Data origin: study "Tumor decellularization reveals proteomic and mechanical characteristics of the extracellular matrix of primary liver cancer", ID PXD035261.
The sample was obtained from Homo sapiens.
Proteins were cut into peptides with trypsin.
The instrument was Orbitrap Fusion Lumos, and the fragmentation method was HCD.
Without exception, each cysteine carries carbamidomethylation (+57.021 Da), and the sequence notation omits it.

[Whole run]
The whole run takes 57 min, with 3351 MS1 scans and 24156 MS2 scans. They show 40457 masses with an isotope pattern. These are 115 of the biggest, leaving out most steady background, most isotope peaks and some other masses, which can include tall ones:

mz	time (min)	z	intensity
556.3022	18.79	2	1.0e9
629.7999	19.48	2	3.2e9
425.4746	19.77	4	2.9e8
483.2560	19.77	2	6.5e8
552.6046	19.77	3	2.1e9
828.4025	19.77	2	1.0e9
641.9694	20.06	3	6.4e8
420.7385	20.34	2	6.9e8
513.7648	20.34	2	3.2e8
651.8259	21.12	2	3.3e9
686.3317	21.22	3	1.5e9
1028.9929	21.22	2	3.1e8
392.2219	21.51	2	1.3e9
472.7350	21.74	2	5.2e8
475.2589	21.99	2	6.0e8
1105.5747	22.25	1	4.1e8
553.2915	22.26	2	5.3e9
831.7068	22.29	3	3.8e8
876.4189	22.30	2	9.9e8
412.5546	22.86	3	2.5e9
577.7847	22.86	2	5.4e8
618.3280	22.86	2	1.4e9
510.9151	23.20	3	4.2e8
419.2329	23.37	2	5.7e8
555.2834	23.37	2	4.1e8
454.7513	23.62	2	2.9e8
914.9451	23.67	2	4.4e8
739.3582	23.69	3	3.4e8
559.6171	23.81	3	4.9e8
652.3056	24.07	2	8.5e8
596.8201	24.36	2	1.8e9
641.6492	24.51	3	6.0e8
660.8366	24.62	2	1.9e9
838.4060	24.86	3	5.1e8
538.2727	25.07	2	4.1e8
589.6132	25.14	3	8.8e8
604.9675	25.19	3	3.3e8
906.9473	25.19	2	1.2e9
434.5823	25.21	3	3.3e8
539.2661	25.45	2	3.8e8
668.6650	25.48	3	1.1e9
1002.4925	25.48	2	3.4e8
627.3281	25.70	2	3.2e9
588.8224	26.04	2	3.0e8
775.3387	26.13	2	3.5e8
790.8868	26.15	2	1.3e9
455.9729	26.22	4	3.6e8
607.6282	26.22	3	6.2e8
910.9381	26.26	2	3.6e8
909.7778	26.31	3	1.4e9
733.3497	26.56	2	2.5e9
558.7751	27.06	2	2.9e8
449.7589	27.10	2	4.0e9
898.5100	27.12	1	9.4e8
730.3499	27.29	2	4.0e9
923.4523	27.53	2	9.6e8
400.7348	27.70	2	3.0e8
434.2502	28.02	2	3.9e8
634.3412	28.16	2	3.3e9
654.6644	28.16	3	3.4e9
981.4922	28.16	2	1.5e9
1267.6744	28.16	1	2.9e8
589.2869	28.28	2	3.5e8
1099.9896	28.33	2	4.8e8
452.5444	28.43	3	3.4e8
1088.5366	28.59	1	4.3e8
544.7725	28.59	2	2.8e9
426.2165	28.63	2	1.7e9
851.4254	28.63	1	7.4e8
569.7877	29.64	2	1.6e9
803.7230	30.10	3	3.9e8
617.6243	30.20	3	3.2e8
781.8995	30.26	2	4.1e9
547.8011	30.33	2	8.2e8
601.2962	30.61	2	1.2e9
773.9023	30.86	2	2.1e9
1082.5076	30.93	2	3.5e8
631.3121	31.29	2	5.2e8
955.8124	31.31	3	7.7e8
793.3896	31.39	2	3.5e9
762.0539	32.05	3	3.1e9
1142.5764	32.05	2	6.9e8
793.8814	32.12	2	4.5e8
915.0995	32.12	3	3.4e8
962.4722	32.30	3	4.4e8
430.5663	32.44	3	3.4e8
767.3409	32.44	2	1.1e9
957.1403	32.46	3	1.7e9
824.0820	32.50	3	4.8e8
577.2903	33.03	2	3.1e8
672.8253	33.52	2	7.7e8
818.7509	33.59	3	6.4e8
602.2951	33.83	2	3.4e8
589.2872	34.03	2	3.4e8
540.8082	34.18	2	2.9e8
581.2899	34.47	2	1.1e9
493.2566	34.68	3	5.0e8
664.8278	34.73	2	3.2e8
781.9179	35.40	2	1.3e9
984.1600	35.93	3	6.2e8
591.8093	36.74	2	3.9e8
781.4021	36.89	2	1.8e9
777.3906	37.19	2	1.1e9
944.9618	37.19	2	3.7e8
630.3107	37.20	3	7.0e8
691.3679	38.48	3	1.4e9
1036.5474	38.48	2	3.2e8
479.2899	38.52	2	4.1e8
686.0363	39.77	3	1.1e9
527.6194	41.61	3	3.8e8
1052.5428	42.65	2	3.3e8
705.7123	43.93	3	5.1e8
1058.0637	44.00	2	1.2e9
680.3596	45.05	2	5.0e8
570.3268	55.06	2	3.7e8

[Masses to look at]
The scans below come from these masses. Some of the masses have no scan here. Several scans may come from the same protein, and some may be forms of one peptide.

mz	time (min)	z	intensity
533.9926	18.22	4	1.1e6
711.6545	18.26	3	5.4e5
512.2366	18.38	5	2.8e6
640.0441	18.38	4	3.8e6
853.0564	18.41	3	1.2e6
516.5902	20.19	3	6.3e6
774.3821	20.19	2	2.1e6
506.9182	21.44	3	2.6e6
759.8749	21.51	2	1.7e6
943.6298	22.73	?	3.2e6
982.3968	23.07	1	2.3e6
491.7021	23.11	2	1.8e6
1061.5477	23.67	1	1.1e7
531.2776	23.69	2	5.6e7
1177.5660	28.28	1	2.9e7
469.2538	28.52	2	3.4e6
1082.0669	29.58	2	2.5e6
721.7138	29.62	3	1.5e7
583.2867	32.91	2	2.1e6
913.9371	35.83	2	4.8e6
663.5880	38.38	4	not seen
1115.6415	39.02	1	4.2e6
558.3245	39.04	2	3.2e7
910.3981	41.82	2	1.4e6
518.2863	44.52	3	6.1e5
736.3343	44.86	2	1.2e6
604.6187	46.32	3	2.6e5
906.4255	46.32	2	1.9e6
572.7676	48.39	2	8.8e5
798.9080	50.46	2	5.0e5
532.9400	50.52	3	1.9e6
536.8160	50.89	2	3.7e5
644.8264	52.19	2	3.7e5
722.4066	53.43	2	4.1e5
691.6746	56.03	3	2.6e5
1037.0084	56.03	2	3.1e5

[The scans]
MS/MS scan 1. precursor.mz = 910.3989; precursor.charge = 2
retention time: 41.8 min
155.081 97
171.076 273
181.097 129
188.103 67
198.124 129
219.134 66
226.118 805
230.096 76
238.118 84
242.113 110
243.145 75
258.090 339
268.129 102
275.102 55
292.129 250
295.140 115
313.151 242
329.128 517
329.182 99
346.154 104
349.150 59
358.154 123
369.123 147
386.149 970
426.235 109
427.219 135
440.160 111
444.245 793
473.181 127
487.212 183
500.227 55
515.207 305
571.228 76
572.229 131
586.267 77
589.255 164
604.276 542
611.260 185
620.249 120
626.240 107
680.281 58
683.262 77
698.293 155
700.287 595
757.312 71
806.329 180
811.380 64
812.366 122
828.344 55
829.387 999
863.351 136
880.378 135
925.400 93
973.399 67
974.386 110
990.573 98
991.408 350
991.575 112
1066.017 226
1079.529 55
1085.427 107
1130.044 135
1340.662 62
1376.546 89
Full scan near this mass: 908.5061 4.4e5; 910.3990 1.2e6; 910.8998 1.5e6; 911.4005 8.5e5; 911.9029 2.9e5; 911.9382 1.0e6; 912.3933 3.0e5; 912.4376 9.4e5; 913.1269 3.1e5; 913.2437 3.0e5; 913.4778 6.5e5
Fragment matches: 829.387: y7, 386.149: internal-QPC, 444.245: y4, 700.287: internal-PCAWGQ, 604.276: y5, 329.128: internal-PCA, 991.408: b8, 515.207: internal-PCAW, 292.129: b2, 313.151: internal-PQS, 611.260: internal-PQCPQ, 806.329: b6, 698.293: internal-PQCPQS, 863.351: b7, 427.219: y4-NH3, 572.229: internal-PCAWG, 473.181: internal-CPQS, 812.366: y7-NH3, 620.249: b5, 295.140: internal-PQS-H2O, 974.386: b8-NH3, 426.235: y4-H2O, 329.182: y3-H2O, 1376.546: b11, 586.267: y5-H2O, 973.399: b8-H2O, 219.134: y2, 811.380: y7-H2O, 275.102: b2-NH3
Likeliest peptide: YQPCAWGQPQCPQSI
How sure: high, 99%
Source protein: EMILIN-1 (EMILIN1, Q9Y6C2)

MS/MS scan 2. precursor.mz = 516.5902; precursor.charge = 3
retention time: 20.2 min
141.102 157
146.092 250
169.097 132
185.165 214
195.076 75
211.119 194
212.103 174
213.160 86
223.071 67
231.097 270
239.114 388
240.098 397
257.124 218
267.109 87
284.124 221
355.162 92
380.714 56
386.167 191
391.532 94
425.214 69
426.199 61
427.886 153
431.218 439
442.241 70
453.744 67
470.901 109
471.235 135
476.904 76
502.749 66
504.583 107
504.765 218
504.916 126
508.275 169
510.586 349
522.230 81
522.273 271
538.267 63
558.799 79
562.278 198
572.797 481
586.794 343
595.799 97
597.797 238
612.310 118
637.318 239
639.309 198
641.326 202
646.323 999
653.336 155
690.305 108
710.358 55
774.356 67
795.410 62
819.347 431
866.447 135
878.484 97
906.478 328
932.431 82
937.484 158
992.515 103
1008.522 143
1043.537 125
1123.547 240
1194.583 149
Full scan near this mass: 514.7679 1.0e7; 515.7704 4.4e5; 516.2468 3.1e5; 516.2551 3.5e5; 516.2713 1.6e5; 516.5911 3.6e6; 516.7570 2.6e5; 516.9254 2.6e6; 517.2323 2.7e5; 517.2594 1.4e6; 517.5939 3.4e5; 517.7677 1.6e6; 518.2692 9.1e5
Fragment matches: 646.323: y13(2+), 572.797: b12-H2O(2+), 431.218: y13(3+), 240.098: b2-NH3, 239.114: b2-H2O, 510.586: precursor-H2O(3+), 231.097: y2-H2O, 1123.547: y11, 637.318: y13-H2O(2+), 597.797: y12(2+), 284.124: internal-PAD, 504.765: y10(2+), 257.124: b2, 641.326: b13-H2O(2+), 562.278: y11(2+), 639.309: y6, 386.167: y3, 937.484: y9, 141.102: internal-PA-CO, 1194.583: y12, 1008.522: y10, 866.447: y8, 169.097: internal-PA, 355.162: internal-PADA, 267.109: internal-HE, 522.230: b5-H2O, 425.214: b4, 795.410: y7, 426.199: internal-PADAA, 710.358: y14(2+)
Likeliest peptide: QQPADAAARPGVHET
How sure: high, 99%
Source protein: EMILIN-1 (EMILIN1, Q9Y6C2)

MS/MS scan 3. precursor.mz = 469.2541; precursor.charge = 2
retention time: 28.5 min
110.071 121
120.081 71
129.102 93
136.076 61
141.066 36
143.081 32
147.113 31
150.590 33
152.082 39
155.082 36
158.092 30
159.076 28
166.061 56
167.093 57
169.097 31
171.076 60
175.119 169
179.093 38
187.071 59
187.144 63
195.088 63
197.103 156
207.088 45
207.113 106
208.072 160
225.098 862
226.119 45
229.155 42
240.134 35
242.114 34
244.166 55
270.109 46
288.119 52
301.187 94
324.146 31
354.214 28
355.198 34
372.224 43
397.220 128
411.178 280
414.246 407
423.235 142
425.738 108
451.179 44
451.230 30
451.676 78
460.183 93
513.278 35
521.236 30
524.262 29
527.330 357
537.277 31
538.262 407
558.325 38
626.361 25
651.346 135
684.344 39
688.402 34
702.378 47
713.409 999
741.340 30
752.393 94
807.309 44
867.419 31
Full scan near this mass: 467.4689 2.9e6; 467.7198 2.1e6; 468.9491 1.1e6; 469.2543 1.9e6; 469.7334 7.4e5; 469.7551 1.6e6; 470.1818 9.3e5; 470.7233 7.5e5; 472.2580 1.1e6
Fragment matches: 713.409: y6, 225.098: b2, 414.246: y4, 527.330: y5, 411.178: b3, 175.119: y1, 197.103: a2, 397.220: y4-NH3, 110.071: immonium H, 425.738: y7(2+), 207.088: b2-H2O, 240.134: internal-PAA, 143.081: internal-AA, 169.097: internal-PA, 324.146: internal-HW, 158.092: y1-NH3, 524.262: b4
Likeliest peptide: SHWLPAAR
How sure: high, 99%
Source protein: EMILIN-1 (EMILIN1, Q9Y6C2)

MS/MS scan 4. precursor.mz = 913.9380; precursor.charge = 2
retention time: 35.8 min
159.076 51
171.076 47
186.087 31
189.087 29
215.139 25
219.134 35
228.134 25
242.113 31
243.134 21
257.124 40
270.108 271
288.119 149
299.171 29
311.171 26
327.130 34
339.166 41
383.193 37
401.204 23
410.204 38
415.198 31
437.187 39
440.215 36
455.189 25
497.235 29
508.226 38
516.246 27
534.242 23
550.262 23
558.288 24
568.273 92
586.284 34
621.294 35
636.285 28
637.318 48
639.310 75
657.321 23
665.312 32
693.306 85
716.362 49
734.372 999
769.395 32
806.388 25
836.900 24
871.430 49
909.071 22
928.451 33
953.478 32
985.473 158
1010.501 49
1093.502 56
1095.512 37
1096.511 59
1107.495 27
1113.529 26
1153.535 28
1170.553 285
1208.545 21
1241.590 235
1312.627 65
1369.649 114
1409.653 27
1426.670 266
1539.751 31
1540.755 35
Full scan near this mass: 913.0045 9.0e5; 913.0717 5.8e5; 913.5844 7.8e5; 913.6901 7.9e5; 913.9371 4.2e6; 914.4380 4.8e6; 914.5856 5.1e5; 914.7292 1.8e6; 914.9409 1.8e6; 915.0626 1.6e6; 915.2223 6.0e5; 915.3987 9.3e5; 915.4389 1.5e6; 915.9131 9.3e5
Fragment matches: 734.372: y7, 1170.553: y12, 270.108: b3-H2O, 1426.670: y16, 1241.590: y13, 985.473: y10, 288.119: b3, 1369.649: y15, 568.273: b7-H2O, 639.310: b8-H2O, 1312.627: y14, 1096.511: y11-NH3, 1093.502: b13, 159.076: b2, 871.430: y8, 716.362: y7-H2O, 637.318: y6, 171.076: internal-TS-H2O, 257.124: internal-AGQ, 1095.512: y11-H2O, 383.193: b4-H2O, 440.215: b5-H2O, 219.134: y2, 1540.755: y17 iso1, 621.294: y13(2+), 586.284: b7, 928.451: y9, 415.198: internal-PPGY, 186.087: internal-GQ, 1539.751: y17, 189.087: internal-TS, 497.235: b6-H2O, 299.171: internal-LGGA, 1153.535: y12-NH3, 516.246: internal-PPGYT, 1409.653: y16-NH3, 1113.529: y11, 215.139: internal-EL-CO, 228.134: internal-LGG, 558.288: a7, 401.204: b4, 657.321: b8, 243.134: internal-EL
Likeliest peptide: GTELGGAAGQGGHPPGYTSL
How sure: high, 99%
Source protein: EMILIN-1 (EMILIN1, Q9Y6C2)

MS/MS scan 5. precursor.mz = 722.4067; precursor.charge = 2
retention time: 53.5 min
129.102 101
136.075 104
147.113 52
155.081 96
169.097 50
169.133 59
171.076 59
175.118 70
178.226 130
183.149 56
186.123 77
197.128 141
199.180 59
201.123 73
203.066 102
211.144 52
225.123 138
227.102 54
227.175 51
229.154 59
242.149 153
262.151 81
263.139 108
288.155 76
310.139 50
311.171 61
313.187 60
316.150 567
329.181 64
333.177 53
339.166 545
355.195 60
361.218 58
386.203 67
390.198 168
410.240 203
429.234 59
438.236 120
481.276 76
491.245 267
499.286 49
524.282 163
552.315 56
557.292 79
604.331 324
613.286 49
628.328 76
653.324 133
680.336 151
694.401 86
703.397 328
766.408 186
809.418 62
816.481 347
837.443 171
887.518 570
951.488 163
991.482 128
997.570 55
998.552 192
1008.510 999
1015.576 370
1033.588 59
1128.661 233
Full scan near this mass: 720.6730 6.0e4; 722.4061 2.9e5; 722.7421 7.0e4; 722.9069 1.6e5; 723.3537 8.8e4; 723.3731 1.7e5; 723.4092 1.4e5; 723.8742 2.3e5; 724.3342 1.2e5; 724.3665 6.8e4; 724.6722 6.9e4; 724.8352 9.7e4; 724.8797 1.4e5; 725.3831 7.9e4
Fragment matches: 887.518: y9, 316.150: b3, 1015.576: y10, 816.481: y8, 703.397: y7, 604.331: y6, 491.245: y5, 1128.661: y11, 998.552: y10-NH3, 390.198: y4, 242.149: internal-LQ, 203.066: b2, 129.102: y1-H2O, 557.292: b5, 288.155: a3, 628.328: b6, 329.181: internal-LTGG, 313.187: internal-LQA, 429.234: b4, 199.180: internal-IL-CO, 997.570: y10-H2O, 333.177: y3, 147.113: y1, 227.175: internal-IL, 499.286: y10-H2O(2+)
Likeliest peptide: SDILQALVLTGGEK
How sure: high, 99%
Source protein: 5'-AMP-activated protein kinase subunit gamma-1 (PRKAG1, P54619)

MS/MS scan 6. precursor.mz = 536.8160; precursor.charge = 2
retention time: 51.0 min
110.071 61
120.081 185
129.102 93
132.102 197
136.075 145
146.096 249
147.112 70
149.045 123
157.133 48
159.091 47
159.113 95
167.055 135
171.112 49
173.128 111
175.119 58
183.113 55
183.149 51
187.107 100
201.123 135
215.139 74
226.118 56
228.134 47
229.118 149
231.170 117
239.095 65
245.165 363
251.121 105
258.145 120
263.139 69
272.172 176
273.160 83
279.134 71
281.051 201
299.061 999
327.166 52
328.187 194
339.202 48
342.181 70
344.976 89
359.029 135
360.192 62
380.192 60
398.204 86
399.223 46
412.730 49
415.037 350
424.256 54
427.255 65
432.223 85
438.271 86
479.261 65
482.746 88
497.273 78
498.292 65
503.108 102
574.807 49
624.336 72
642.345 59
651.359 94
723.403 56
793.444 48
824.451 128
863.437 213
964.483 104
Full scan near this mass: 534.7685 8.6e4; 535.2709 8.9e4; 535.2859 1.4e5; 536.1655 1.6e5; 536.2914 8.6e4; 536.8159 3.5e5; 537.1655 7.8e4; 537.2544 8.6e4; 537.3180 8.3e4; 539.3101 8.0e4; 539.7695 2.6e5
Fragment matches: 132.102: y1, 328.187: b3, 229.118: b2, 201.123: a2, 824.451: b9-H2O, 231.170: y2, 624.336: b7-H2O, 427.255: b4, 498.292: b5, 642.345: b7, 723.403: b8-H2O
Likeliest peptide: LDVVAGSVTVL
How sure: high, 99%
Source protein: EMILIN-1 (EMILIN1, Q9Y6C2)

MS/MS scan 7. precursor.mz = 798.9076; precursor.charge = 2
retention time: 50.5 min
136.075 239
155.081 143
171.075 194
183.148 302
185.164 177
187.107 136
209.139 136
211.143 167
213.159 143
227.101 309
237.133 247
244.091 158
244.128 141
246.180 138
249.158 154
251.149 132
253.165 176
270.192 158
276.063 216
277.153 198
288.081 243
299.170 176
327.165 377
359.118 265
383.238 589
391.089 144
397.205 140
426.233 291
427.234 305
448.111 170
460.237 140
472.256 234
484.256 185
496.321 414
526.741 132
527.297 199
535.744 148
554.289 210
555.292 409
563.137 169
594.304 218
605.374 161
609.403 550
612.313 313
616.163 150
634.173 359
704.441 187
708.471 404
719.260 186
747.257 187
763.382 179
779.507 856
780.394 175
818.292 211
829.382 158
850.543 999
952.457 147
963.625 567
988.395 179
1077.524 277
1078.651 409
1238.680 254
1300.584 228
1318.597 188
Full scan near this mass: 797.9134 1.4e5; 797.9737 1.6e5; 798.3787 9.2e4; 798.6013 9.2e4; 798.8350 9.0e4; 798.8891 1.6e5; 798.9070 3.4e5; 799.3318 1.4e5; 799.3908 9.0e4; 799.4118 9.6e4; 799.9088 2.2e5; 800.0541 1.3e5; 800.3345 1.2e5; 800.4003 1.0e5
Fragment matches: 850.543: y8, 779.507: y7, 383.238: y3, 963.625: y9, 609.403: y5, 496.321: y4, 1078.651: y10, 708.471: y6, 634.173: b6, 359.118: b4, 1238.680: y11, 237.133: internal-HV, 288.081: internal-DGD, 276.063: internal-DC, 818.292: b8, 747.257: b7, 719.260: a7, 988.395: b10, 763.382: y14(2+), 185.164: internal-VI-CO, 448.111: internal-DGDC, 244.091: b3, 616.163: b6-H2O, 391.089: internal-DCD, 213.159: internal-VI, 246.180: y2, 209.139: internal-HV-CO, 251.149: internal-LH
Likeliest peptide: ADGDCDLAAVILHVK
How sure: high, 99%
Source protein: C-C motif chemokine 28 (CCL28, Q9NRJ3)

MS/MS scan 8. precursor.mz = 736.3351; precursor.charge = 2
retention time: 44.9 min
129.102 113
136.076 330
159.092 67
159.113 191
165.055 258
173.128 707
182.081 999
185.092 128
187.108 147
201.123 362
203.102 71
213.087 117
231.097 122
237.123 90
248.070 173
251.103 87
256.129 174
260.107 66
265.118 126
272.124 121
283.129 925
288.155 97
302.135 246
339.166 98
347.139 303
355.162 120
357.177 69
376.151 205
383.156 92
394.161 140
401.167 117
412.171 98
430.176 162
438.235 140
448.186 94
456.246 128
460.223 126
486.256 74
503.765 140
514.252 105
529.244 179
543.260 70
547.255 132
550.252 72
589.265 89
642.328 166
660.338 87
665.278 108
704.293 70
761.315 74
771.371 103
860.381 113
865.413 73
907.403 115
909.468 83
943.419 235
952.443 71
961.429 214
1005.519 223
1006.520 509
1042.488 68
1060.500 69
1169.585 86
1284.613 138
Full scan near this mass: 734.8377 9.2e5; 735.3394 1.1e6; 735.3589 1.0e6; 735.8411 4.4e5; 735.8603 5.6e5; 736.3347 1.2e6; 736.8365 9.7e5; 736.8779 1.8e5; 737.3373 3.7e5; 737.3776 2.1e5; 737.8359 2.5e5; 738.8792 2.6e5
Fragment matches: 182.081: y1, 283.129: y2, 173.128: a2, 201.123: b2, 136.076: immonium Y, 347.139: internal-VSC, 943.419: b9-H2O, 961.429: b9, 159.113: internal-VS-CO, 529.244: b5-H2O, 248.070: internal-SC, 642.328: b6-H2O, 430.176: b4-H2O, 187.108: internal-VS, 394.161: y3-H2O, 547.255: b5, 265.118: y2-H2O, 460.223: internal-SCVL, 231.097: internal-ET, 272.124: internal-DGV, 401.167: internal-EDGV, 213.087: internal-ET-H2O, 907.403: y8-H2O, 665.278: y6-H2O, 771.371: b7-H2O, 412.171: y3, 288.155: b3, 448.186: b4, 660.338: b6, 550.252: y5-H2O, 203.102: internal-ET-CO, 1060.500: b10, 1042.488: b10-H2O, 260.107: internal-CV
Likeliest peptide: TVSCVLEDGVETY
How sure: high, 99%
Source protein: EMILIN-1 (EMILIN1, Q9Y6C2)

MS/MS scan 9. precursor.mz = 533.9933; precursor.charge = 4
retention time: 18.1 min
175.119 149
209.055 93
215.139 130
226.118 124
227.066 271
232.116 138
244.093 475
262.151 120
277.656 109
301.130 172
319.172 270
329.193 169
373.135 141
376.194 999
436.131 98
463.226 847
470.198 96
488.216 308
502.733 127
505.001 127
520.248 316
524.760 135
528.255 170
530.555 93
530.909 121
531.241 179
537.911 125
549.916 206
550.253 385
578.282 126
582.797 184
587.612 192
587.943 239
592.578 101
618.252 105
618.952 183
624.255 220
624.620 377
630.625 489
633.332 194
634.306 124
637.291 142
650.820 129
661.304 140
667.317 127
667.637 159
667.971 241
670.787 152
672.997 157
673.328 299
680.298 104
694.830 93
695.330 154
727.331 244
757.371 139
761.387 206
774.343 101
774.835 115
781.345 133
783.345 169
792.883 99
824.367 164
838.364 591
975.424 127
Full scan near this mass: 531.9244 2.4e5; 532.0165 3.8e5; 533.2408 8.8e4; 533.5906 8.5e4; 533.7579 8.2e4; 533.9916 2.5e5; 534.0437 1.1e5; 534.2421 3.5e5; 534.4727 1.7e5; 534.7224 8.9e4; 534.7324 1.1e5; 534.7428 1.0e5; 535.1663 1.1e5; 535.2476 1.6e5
Fragment matches: 376.194: y4, 463.226: y5, 838.364: y10, 630.625: y19(3+), 244.093: b2, 550.253: y6, 488.216: y11(2+), 227.066: b2-NH3, 319.172: y3, 727.331: y15(2+), 587.943: y18(3+) iso1, 549.916: y17(3+), 587.612: y18(3+), 531.241: y16(3+) iso1, 783.345: b15-H2O(2+), 824.367: y17(2+), 670.787: y14(2+), 175.119: y1, 637.291: y7, 373.135: b3, 232.116: y5(2+), 781.345: y9, 975.424: y11, 530.909: y16(3+), 262.151: y2, 680.298: b6
Likeliest peptide: DQELGHLNNHHGGSSSSGGSR
How sure: high, 99%
Source protein: EMILIN-1 (EMILIN1, Q9Y6C2)

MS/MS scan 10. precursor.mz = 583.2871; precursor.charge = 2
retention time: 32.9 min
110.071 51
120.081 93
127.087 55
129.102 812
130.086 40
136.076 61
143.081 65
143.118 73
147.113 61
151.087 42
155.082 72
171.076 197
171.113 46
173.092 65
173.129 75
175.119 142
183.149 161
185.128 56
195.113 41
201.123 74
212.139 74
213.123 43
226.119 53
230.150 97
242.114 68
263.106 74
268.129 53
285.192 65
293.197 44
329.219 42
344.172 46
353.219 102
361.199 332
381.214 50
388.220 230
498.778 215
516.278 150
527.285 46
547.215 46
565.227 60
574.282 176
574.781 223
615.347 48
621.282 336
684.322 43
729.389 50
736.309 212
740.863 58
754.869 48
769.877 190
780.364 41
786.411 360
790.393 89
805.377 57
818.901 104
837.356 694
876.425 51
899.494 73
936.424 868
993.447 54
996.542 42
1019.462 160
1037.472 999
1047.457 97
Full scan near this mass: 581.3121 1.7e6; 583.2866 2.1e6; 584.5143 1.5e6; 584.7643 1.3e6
Fragment matches: 1037.472: y8, 936.424: y7, 837.356: y6, 621.282: y4, 361.199: y2, 574.781: precursor-H2O(2+) iso1, 736.309: y5, 574.282: precursor-H2O(2+), 1019.462: y8-H2O, 175.119: y1, 230.150: b2, 173.129: internal-TV-CO, 212.139: b2-H2O, 201.123: internal-TV, 805.377: b7, 527.285: b5-H2O, 344.172: y2-NH3, 213.123: b2-NH3, 329.219: b3
Likeliest peptide: KTVTDMEWR
How sure: high, 99%
Source protein: EMILIN-1 (EMILIN1, Q9Y6C2)

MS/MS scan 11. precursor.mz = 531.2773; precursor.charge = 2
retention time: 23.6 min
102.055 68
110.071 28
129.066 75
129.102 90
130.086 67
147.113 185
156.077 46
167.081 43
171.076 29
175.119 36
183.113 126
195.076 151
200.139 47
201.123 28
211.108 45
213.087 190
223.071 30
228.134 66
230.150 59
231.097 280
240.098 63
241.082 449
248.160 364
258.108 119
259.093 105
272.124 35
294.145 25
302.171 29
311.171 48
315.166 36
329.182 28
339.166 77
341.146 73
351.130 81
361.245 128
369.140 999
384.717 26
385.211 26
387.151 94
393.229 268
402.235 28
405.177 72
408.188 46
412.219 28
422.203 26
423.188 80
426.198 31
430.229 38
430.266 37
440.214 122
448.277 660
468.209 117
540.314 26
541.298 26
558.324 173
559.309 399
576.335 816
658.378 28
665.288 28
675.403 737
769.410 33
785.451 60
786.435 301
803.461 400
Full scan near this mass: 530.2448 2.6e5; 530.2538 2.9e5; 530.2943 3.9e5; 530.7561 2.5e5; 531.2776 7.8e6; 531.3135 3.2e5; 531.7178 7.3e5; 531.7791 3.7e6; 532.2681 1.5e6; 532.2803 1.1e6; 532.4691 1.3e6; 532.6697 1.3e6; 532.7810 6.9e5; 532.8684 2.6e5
Fragment matches: 369.140: b3-H2O, 576.335: y5, 675.403: y6, 448.277: y4, 241.082: b2-H2O, 803.461: y7, 559.309: y5-NH3, 248.160: y2, 786.435: y7-NH3, 231.097: a2, 393.229: y7-H2O(2+), 147.113: y1, 558.324: y5-H2O, 361.245: y3, 183.113: internal-SL-H2O, 258.108: internal-EQ, 468.209: b4-H2O, 259.093: b2, 387.151: b3, 129.102: y1-H2O, 102.055: a1, 130.086: y1-NH3, 228.134: internal-QV, 240.098: internal-EQ-H2O, 785.451: y7-H2O, 230.150: y2-H2O, 311.171: internal-QSL-H2O, 200.139: internal-QV-CO, 430.229: internal-QSLT, 430.266: y4-H2O, 315.166: internal-VQS, 302.171: internal-SLT, 201.123: internal-SL, 329.182: internal-QSL, 658.378: y6-NH3, 402.235: y7(2+)
Likeliest peptide: EEQVQSLTK
How sure: high, 99%
Source protein: EMILIN-1 (EMILIN1, Q9Y6C2)

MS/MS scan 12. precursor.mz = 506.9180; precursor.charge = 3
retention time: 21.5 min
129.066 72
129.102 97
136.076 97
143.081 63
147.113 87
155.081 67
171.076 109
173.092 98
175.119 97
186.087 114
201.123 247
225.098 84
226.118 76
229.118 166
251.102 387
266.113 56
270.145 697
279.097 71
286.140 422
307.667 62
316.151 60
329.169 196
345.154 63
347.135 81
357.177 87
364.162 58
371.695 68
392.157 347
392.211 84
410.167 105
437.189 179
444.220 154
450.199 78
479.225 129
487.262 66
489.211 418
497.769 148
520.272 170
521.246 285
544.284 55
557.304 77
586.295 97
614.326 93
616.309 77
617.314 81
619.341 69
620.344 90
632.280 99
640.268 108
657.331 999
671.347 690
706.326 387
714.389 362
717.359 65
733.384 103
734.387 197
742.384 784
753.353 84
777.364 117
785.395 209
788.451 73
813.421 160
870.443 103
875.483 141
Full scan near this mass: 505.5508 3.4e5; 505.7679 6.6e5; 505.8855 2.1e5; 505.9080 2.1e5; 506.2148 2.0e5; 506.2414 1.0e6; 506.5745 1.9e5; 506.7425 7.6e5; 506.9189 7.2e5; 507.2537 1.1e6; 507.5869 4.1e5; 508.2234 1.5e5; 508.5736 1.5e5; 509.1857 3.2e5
Fragment matches: 742.384: b8, 270.145: y3, 671.347: b7, 706.326: y8, 714.389: a8, 521.246: y6, 813.421: b9, 444.220: b4, 777.364: y9, 186.087: internal-GGA, 870.443: b10, 632.280: y7-NH3, 173.092: y2, 614.326: b6, 357.177: internal-ELGG, 557.304: b5, 371.695: b8(2+), 155.081: y2-H2O, 345.154: y8-NH3(2+), 307.667: b6(2+)
Likeliest peptide: RGTELGGAAGQGGHPPG
How sure: high, 99%
Source protein: EMILIN-1 (EMILIN1, Q9Y6C2)

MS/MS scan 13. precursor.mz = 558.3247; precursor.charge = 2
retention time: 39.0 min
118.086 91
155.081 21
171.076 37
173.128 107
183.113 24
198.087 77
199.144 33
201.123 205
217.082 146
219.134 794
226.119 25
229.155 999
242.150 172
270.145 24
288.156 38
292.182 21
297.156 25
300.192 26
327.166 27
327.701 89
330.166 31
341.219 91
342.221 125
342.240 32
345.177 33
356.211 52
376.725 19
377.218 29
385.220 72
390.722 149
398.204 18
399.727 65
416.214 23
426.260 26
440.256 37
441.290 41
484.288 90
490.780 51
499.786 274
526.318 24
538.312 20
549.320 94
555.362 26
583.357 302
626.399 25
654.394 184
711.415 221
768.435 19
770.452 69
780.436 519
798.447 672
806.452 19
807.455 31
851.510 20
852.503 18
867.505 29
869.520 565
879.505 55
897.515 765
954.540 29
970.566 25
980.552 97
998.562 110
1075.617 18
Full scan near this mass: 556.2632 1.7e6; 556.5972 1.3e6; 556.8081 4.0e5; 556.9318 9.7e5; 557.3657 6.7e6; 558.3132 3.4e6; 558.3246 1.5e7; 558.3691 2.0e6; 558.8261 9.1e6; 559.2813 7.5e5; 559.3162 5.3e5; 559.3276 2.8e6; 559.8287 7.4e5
Fragment matches: 219.134: y2, 897.515: b9, 798.447: b8, 869.520: a9, 780.436: b8-H2O, 583.357: b5, 499.786: b10(2+), 711.415: b7, 201.123: y2-H2O, 654.394: b6, 390.722: b8-H2O(2+), 998.562: b10, 980.552: b10-H2O, 549.320: precursor-H2O(2+), 118.086: y1, 484.288: b4, 327.701: b6(2+), 385.220: b3, 770.452: a8, 399.727: b8(2+), 879.505: b9-H2O, 356.211: b7(2+), 490.780: b10-H2O(2+), 288.156: internal-SVT, 440.256: b9-H2O(2+), 345.177: internal-GSVT, 199.144: internal-VV, 300.192: y3-H2O, 555.362: a5, 626.399: a6, 970.566: a10, 270.145: internal-SVT-H2O, 292.182: b5(2+)
Likeliest peptide: RLDVVAGSVTV
How sure: high, 99%
Source protein: EMILIN-1 (EMILIN1, Q9Y6C2)

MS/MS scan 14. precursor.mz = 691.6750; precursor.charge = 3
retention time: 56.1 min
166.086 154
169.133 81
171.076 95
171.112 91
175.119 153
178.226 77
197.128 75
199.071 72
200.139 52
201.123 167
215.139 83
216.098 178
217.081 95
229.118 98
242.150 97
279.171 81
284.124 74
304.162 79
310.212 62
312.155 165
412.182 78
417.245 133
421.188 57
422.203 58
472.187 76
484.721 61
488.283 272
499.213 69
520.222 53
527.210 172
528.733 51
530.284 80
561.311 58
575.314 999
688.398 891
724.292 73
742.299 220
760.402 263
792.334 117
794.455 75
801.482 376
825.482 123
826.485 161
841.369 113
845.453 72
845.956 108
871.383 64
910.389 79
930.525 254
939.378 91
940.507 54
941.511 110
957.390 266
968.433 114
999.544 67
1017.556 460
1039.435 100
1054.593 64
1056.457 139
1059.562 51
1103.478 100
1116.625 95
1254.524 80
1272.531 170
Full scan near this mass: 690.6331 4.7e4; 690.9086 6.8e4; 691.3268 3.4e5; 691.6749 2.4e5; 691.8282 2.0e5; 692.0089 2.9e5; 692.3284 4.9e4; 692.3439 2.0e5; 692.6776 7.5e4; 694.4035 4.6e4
Fragment matches: 575.314: y5, 688.398: y6, 1017.556: y9, 801.482: y7, 488.283: y4, 957.390: b10, 930.525: y8, 742.299: b8, 216.098: b3, 527.210: internal-PGEQD, 1272.531: b13, 201.123: internal-LS, 175.119: y1, 1056.457: b11, 417.245: y3, 1039.435: b11-NH3, 1116.625: y10, 217.081: internal-SE, 939.378: b10-H2O, 1254.524: b13-H2O, 304.162: y2, 412.182: internal-PGEQ, 284.124: internal-PGE, 724.292: b8-H2O, 199.071: internal-SE-H2O, 499.213: b6, 999.544: y9-H2O
Likeliest peptide: SGAPGEQDSQVSEILSALER
How sure: high, 99%
Source protein: EMILIN-1 (EMILIN1, Q9Y6C2)

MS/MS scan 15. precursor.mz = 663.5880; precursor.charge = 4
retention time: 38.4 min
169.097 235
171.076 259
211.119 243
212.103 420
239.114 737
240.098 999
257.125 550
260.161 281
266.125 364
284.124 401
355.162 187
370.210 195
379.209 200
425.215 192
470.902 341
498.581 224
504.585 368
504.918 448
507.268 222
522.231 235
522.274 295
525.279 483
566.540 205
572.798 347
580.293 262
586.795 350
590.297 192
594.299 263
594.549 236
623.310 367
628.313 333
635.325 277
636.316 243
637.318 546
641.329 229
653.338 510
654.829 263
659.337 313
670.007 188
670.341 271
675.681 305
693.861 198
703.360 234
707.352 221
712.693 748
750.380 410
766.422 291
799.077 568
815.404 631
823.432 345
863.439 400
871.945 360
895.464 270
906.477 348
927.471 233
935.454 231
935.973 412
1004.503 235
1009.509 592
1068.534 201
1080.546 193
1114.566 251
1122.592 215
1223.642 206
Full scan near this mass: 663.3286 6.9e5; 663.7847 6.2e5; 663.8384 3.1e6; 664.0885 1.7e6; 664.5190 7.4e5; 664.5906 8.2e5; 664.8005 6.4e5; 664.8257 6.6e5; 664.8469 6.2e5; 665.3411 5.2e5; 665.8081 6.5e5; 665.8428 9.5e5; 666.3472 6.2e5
Against scan 2, this peptide measures about 1103.57 Da heavier. The peaks in common include scan 2's b2 and b4. Shifted by that mass, divided by the ion's charge: that scan's y13(3+) to 799.077 (y22(3+) here).
Fragment matches: 240.098: b2-NH3, 239.114: b2-H2O, 1009.509: y8, 799.077: y22(3+), 257.125: b2, 653.338: y5, 525.279: y4, 284.124: internal-PAD, 863.439: y15-NH3(2+), 871.945: y15(2+), 572.798: b12-H2O(2+), 659.337: precursor-NH3(4+), 766.422: y6, 260.161: y2, 895.464: y7, 636.316: y5-NH3, 522.231: b5-H2O, 641.329: b13-H2O(2+), 507.268: y4-H2O, 1122.592: y9, 1223.642: y10, 379.209: internal-IQH, 370.210: y3-H2O, 425.215: b4, 355.162: internal-PADA
Likeliest peptide: QQPADAAARPGVHETLNEIQHQLQ
How sure: high, 99%
Source protein: EMILIN-1 (EMILIN1, Q9Y6C2)

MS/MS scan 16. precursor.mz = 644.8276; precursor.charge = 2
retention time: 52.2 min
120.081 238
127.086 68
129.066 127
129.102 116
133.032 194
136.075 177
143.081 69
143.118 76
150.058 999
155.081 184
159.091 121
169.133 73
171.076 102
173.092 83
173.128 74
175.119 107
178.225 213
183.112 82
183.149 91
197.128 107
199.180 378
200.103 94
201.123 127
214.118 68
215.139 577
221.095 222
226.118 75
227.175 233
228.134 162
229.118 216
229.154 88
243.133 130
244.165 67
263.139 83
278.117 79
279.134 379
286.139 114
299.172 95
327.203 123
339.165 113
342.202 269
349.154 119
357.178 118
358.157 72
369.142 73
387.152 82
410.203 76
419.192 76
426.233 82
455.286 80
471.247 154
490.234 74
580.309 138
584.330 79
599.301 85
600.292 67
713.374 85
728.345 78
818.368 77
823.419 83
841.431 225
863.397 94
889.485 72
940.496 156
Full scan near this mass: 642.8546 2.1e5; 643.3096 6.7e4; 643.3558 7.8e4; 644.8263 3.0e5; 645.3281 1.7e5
Fragment matches: 150.058: y1, 342.202: b3, 841.431: b7, 221.095: y2, 229.118: b2, 228.134: internal-VAG, 940.496: b8, 471.247: internal-DLLE, 201.123: a2, 349.154: y4, 357.178: internal-EQV, 339.165: internal-EQV-H2O, 299.172: internal-QVA, 200.103: internal-AGA, 713.374: b6, 823.419: b7-H2O, 387.152: internal-EEQ, 455.286: b4, 278.117: y3, 584.330: b5, 369.142: internal-EEQ-H2O
Likeliest peptide: LDLLEEQVAGAM
How sure: high, 99%
Source protein: EMILIN-1 (EMILIN1, Q9Y6C2)

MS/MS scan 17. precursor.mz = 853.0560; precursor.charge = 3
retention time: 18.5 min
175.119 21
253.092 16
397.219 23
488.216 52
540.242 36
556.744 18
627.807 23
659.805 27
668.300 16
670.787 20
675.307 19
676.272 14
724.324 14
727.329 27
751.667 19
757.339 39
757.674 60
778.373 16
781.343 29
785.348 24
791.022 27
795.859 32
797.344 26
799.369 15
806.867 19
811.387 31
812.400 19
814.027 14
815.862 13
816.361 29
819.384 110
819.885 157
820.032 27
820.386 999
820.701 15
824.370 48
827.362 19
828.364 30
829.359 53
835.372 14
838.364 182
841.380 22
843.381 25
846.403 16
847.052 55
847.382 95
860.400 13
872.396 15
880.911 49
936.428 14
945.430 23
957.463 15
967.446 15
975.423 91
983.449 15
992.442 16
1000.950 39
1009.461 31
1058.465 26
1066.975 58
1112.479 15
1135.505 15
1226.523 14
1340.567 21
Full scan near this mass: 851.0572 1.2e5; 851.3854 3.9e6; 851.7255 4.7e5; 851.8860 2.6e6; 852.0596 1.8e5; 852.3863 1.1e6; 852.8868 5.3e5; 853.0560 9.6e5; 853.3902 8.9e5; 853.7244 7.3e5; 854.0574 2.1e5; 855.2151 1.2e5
Relative to scan 9, the neutral mass is about 424.20 Da heavier. Shared peaks include scan 9's y1, y9, y10, y11, y11(2+), y14(2+), y15(2+) and y17(2+). Moved by the same mass: scan 9's b2 to 668.300 (b6 here), b3 to 797.344 (b7 here).
Fragment matches: 838.364: y10, 847.382: precursor-NH3(3+), 975.423: y11, 757.674: y22(3+) iso1, 1066.975: y21(2+), 847.052: precursor-H2O(3+), 488.216: y11(2+), 880.911: y18(2+), 824.370: y17(2+), 1000.950: y20-NH3(2+), 757.339: y22(3+), 540.242: b5, 795.859: y16(2+), 1009.461: y20(2+), 781.343: y9, 791.022: y23(3+), 727.329: y15(2+), 820.032: y24(3+), 797.344: b7, 1058.465: y21-NH3(2+), 945.430: y19(2+), 175.119: y1, 1340.567: y14, 670.787: y14(2+), 556.744: y12(2+), 668.300: b6, 872.396: y18-NH3(2+), 1112.479: y12, 1135.505: y22(2+), 967.446: b9, 724.324: y8, 936.428: y19-H2O(2+), 1226.523: y13, 815.862: y17-NH3(2+), 860.400: b15(2+)
Likeliest peptide: VSTHDQELGHLNNHHGGSSSSGGSR
How sure: high, 99%
Source protein: EMILIN-1 (EMILIN1, Q9Y6C2)

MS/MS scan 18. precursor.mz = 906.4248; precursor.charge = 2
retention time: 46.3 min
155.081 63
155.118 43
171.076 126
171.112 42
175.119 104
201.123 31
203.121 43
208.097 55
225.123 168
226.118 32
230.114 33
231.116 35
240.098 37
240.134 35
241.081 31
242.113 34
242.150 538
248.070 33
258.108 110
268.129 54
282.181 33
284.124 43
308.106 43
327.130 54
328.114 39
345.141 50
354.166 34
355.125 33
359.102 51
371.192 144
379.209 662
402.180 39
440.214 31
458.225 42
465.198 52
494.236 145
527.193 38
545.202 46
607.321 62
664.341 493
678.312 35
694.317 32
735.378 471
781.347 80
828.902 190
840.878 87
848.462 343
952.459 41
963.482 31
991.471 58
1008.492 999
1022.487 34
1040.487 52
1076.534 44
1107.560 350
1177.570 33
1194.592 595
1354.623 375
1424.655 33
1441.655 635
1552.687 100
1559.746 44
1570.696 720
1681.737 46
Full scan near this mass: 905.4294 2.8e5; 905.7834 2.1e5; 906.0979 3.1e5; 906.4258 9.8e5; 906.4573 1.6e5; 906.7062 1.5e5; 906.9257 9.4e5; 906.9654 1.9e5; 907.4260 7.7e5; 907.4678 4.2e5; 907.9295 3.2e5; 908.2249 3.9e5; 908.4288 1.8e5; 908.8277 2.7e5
Fragment matches: 1008.492: y9, 1570.696: y14, 379.209: y3, 1441.655: y13, 1194.592: y11, 242.150: b2, 664.341: y6, 735.378: y7, 1354.623: y12, 1107.560: y10, 848.462: y8, 225.123: b2-NH3, 494.236: y4, 371.192: b3, 258.108: internal-QE, 175.119: y1, 1552.687: y14-H2O, 840.878: y15-H2O(2+), 607.321: y5, 991.471: y9-NH3, 327.130: internal-QES-H2O, 345.141: internal-QES, 1681.737: y15-NH3, 171.112: internal-GL, 458.225: b4, 402.180: internal-CLAG, 240.098: internal-QE-H2O, 354.166: b3-NH3, 1177.570: y11-NH3, 230.114: internal-QE-CO, 248.070: internal-SC, 440.214: b4-H2O
Likeliest peptide: LQESCSVCLAGLDGFR
How sure: high, 99%
Source protein: EMILIN-1 (EMILIN1, Q9Y6C2)

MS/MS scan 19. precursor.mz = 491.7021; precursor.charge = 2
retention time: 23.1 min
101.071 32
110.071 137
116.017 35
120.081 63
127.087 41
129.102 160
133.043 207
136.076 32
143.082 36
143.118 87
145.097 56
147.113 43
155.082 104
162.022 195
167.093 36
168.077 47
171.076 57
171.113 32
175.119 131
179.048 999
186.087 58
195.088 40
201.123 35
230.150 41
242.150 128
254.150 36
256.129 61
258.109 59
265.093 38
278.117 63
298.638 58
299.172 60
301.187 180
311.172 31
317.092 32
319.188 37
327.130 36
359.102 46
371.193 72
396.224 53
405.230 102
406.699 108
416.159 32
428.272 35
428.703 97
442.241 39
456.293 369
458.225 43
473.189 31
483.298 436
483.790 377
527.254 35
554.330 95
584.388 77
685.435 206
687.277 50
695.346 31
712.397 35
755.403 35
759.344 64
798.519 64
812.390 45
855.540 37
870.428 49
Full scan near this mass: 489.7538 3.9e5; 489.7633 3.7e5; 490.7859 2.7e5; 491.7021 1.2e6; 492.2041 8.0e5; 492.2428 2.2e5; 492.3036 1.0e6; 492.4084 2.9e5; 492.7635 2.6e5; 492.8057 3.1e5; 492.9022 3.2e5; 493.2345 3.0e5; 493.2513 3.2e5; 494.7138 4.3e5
Against scan 18, the neutral mass is about 829.45 Da lighter. Shared peaks include scan 18's b2, b3 and b4. Moved by the same mass: scan 18's y9 to 179.048 (y1 here), y10 to 278.117 (y2 here).
Fragment matches: 179.048: y1, 133.043: immonium C(cam), 242.150: b2, 371.193: b3, 278.117: y2, 687.277: b6-H2O, 458.225: b4, 101.071: immonium Q
Likeliest peptide: LQESCSVC
How sure: high, 98%
Source protein: EMILIN-1 (EMILIN1, Q9Y6C2)

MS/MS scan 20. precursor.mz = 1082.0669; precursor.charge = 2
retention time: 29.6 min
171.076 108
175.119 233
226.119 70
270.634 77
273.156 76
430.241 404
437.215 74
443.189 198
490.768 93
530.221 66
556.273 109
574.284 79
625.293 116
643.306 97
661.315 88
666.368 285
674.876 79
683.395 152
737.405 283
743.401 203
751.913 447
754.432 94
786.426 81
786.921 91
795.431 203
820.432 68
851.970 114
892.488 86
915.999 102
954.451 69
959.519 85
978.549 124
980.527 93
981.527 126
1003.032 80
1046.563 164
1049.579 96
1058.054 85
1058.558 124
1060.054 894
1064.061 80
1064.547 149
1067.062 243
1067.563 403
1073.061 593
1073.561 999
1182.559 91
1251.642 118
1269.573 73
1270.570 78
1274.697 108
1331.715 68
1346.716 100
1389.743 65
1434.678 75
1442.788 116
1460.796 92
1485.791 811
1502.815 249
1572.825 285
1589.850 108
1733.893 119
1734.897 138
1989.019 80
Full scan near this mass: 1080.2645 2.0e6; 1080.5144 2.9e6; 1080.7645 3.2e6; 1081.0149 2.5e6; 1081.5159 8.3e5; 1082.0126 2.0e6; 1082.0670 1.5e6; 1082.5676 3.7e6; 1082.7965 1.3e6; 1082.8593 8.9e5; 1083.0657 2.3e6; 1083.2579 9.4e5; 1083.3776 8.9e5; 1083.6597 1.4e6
Fragment matches: 1073.561: precursor-NH3(2+), 1485.791: y15-NH3, 1073.061: precursor-H2O(2+), 751.913: y15(2+), 430.241: y4, 1572.825: y16-NH3, 666.368: y6-NH3, 737.405: y7-NH3, 1502.815: y15, 175.119: y1, 795.431: y16(2+), 743.401: y15-NH3(2+), 443.189: b6-H2O, 683.395: y6, 1734.897: b19 iso1, 978.549: y9-NH3, 1733.893: b19, 851.970: y17(2+), 556.273: b7-H2O, 1589.850: y16, 1274.697: y12-NH3, 915.999: y19(2+), 643.306: b8-H2O, 1049.579: y10-NH3, 754.432: y7, 786.921: y16-NH3(2+), 661.315: b8, 959.519: y20(2+), 786.426: y16-H2O(2+), 1003.032: y21(2+), 1989.019: b22, 674.876: y13(2+), 574.284: b7, 437.215: internal-PGGPQ, 226.119: internal-PQ, 1331.715: y13-NH3
Likeliest peptide: TGSSGALSPGGPQAQIAPRPASR
How sure: high, 99%
Source protein: EMILIN-1 (EMILIN1, Q9Y6C2)

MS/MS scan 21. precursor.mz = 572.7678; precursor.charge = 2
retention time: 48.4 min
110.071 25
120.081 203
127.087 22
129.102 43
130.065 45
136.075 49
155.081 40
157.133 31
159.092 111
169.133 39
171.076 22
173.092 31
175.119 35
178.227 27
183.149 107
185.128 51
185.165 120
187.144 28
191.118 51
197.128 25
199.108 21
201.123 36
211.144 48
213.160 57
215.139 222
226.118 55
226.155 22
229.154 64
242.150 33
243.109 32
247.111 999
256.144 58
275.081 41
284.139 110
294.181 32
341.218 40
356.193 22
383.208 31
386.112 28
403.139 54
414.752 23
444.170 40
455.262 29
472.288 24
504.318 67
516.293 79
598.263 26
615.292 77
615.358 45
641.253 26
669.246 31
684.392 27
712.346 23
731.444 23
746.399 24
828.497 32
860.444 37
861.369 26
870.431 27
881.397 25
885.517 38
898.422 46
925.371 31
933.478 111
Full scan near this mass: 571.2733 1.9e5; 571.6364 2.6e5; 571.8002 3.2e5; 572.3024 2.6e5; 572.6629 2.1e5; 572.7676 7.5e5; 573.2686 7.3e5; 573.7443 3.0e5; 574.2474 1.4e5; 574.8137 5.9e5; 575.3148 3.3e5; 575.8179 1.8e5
Fragment matches: 247.111: y2, 185.165: a2, 159.092: immonium W, 615.292: b5, 213.160: b2, 403.139: internal-QNC, 898.422: b7, 444.170: internal-CPW, 341.218: b3, 455.262: b4, 870.431: a7, 598.263: b5-NH3, 881.397: b7-NH3, 712.346: b6, 356.193: internal-LQN
Likeliest peptide: VLQNCPWPM
How sure: high, 99%
Source protein: EMI domain-containing protein 1 (EMID1, Q96A84)

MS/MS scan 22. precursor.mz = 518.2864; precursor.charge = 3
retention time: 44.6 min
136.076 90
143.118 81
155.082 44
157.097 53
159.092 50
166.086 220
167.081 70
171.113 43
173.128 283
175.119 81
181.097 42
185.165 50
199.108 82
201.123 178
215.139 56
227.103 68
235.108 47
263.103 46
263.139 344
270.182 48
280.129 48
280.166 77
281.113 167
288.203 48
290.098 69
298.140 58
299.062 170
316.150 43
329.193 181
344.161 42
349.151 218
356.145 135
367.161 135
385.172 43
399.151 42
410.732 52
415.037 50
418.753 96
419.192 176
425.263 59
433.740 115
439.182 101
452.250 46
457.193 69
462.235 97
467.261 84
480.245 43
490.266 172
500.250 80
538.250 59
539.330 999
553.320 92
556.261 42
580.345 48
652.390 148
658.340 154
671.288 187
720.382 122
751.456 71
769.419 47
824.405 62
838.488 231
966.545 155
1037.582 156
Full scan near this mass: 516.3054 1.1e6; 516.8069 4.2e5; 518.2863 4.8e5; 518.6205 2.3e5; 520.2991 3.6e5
Fragment matches: 173.128: a2, 838.488: y7, 201.123: b2, 1037.582: y9, 966.545: y8, 652.390: y5, 720.382: y13(2+), 553.320: y4, 175.119: y1, 751.456: y6, 290.098: internal-SDS, 425.263: y3, 298.140: b3-H2O, 288.203: y2, 385.172: b4-H2O, 316.150: b3
Likeliest peptide: ISDSLAQSVVQHLR
How sure: high, 99%
Source protein: von Willebrand factor A domain-containing protein 8 (VWA8, A3KMH1)

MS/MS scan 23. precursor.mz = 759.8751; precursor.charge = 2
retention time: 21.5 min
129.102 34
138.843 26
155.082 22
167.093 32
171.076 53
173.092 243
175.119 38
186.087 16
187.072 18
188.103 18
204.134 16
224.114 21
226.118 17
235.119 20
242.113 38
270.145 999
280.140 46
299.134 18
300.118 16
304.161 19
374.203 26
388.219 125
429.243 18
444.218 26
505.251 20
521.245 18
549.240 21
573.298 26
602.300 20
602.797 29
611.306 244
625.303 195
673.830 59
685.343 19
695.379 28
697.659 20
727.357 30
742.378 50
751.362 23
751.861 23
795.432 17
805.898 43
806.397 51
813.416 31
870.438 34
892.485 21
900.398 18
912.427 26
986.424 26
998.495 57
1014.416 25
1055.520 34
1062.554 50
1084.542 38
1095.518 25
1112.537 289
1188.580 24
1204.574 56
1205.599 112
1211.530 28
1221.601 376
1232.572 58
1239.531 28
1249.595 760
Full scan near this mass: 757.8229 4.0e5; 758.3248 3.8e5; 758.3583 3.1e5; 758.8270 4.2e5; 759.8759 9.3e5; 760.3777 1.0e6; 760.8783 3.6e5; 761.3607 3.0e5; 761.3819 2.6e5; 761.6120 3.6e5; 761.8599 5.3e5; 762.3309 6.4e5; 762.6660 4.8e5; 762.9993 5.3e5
Same neutral mass as scan 12, in a different charge state and at about the same time. Recurring here: that scan's b4, b8, b9, b10, y2, y3 and y6.
Fragment matches: 270.145: y3, 1249.595: b14, 1221.601: a14, 1112.537: b13, 173.092: y2, 625.303: b14(2+), 673.830: b15(2+), 1232.572: b14-NH3, 998.495: b11, 1204.574: y14, 742.378: b8, 1084.542: a13, 1055.520: b12, 870.438: b10, 813.416: b9, 602.797: y14(2+), 444.218: b4, 1095.518: b13-NH3, 751.861: precursor-NH3(2+) iso1, 751.362: precursor-NH3(2+), 155.082: y2-H2O, 235.119: internal-HP, 521.245: y6, 186.087: internal-GQ
Likeliest peptide: RGTELGGAAGQGGHPPG
How sure: high, 99%
Source protein: EMILIN-1 (EMILIN1, Q9Y6C2)

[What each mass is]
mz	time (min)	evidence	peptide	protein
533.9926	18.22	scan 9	DQELGHLNNHHGGSSSSGGSR	EMILIN1
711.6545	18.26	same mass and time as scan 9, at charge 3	DQELGHLNNHHGGSSSSGGSR	EMILIN1
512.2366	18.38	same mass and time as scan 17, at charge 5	VSTHDQELGHLNNHHGGSSSSGGSR	EMILIN1
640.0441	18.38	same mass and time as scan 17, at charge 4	VSTHDQELGHLNNHHGGSSSSGGSR	EMILIN1
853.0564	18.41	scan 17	VSTHDQELGHLNNHHGGSSSSGGSR	EMILIN1
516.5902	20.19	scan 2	QQPADAAARPGVHET	EMILIN1
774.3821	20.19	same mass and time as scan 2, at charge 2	QQPADAAARPGVHET	EMILIN1
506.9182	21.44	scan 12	RGTELGGAAGQGGHPPG	EMILIN1
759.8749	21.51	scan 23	RGTELGGAAGQGGHPPG	EMILIN1
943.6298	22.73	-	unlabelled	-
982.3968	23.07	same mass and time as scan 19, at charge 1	LQESCSVC	EMILIN1
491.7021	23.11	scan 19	LQESCSVC	EMILIN1
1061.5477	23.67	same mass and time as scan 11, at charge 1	EEQVQSLTK	EMILIN1
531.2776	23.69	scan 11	EEQVQSLTK	EMILIN1
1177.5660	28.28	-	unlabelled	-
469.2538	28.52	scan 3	SHWLPAAR	EMILIN1
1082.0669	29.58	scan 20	TGSSGALSPGGPQAQIAPRPASR	EMILIN1
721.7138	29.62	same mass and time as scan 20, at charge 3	TGSSGALSPGGPQAQIAPRPASR	EMILIN1
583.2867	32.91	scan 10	KTVTDMEWR	EMILIN1
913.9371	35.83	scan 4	GTELGGAAGQGGHPPGYTSL	EMILIN1
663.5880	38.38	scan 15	QQPADAAARPGVHETLNEIQHQLQ	EMILIN1
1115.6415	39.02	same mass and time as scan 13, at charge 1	RLDVVAGSVTV	EMILIN1
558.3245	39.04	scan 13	RLDVVAGSVTV	EMILIN1
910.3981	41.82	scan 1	YQPCAWGQPQCPQSI	EMILIN1
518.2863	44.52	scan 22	ISDSLAQSVVQHLR	VWA8
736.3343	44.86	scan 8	TVSCVLEDGVETY	EMILIN1
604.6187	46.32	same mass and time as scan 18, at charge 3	LQESCSVCLAGLDGFR	EMILIN1
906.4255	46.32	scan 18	LQESCSVCLAGLDGFR	EMILIN1
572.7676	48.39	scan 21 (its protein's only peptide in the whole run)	VLQNCPWPM	EMID1 (rests on one peptide)
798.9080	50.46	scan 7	ADGDCDLAAVILHVK	CCL28
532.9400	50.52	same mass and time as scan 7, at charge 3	ADGDCDLAAVILHVK	CCL28
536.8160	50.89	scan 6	LDVVAGSVTVL	EMILIN1
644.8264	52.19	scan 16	LDLLEEQVAGAM	EMILIN1
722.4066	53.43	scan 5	SDILQALVLTGGEK	PRKAG1
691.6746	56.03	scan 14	SGAPGEQDSQVSEILSALER	EMILIN1
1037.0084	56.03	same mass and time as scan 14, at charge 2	SGAPGEQDSQVSEILSALER	EMILIN1

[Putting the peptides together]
- Scans 1, 2, 3, 4, 6, 8, 9, 10, 11, 12, 13, 14, 15, 16, 17, 18, 19, 20 and 23: 18 peptides of EMILIN-1 (EMILIN1, Q9Y6C2). These scans cover residues 33-55, 67-79, 82-96, 111-119, 182-190, 222-245, 251-275, 298-313, 368-379, 383-403, 436-443, 464-475 and 483-502 of its 1016 residues.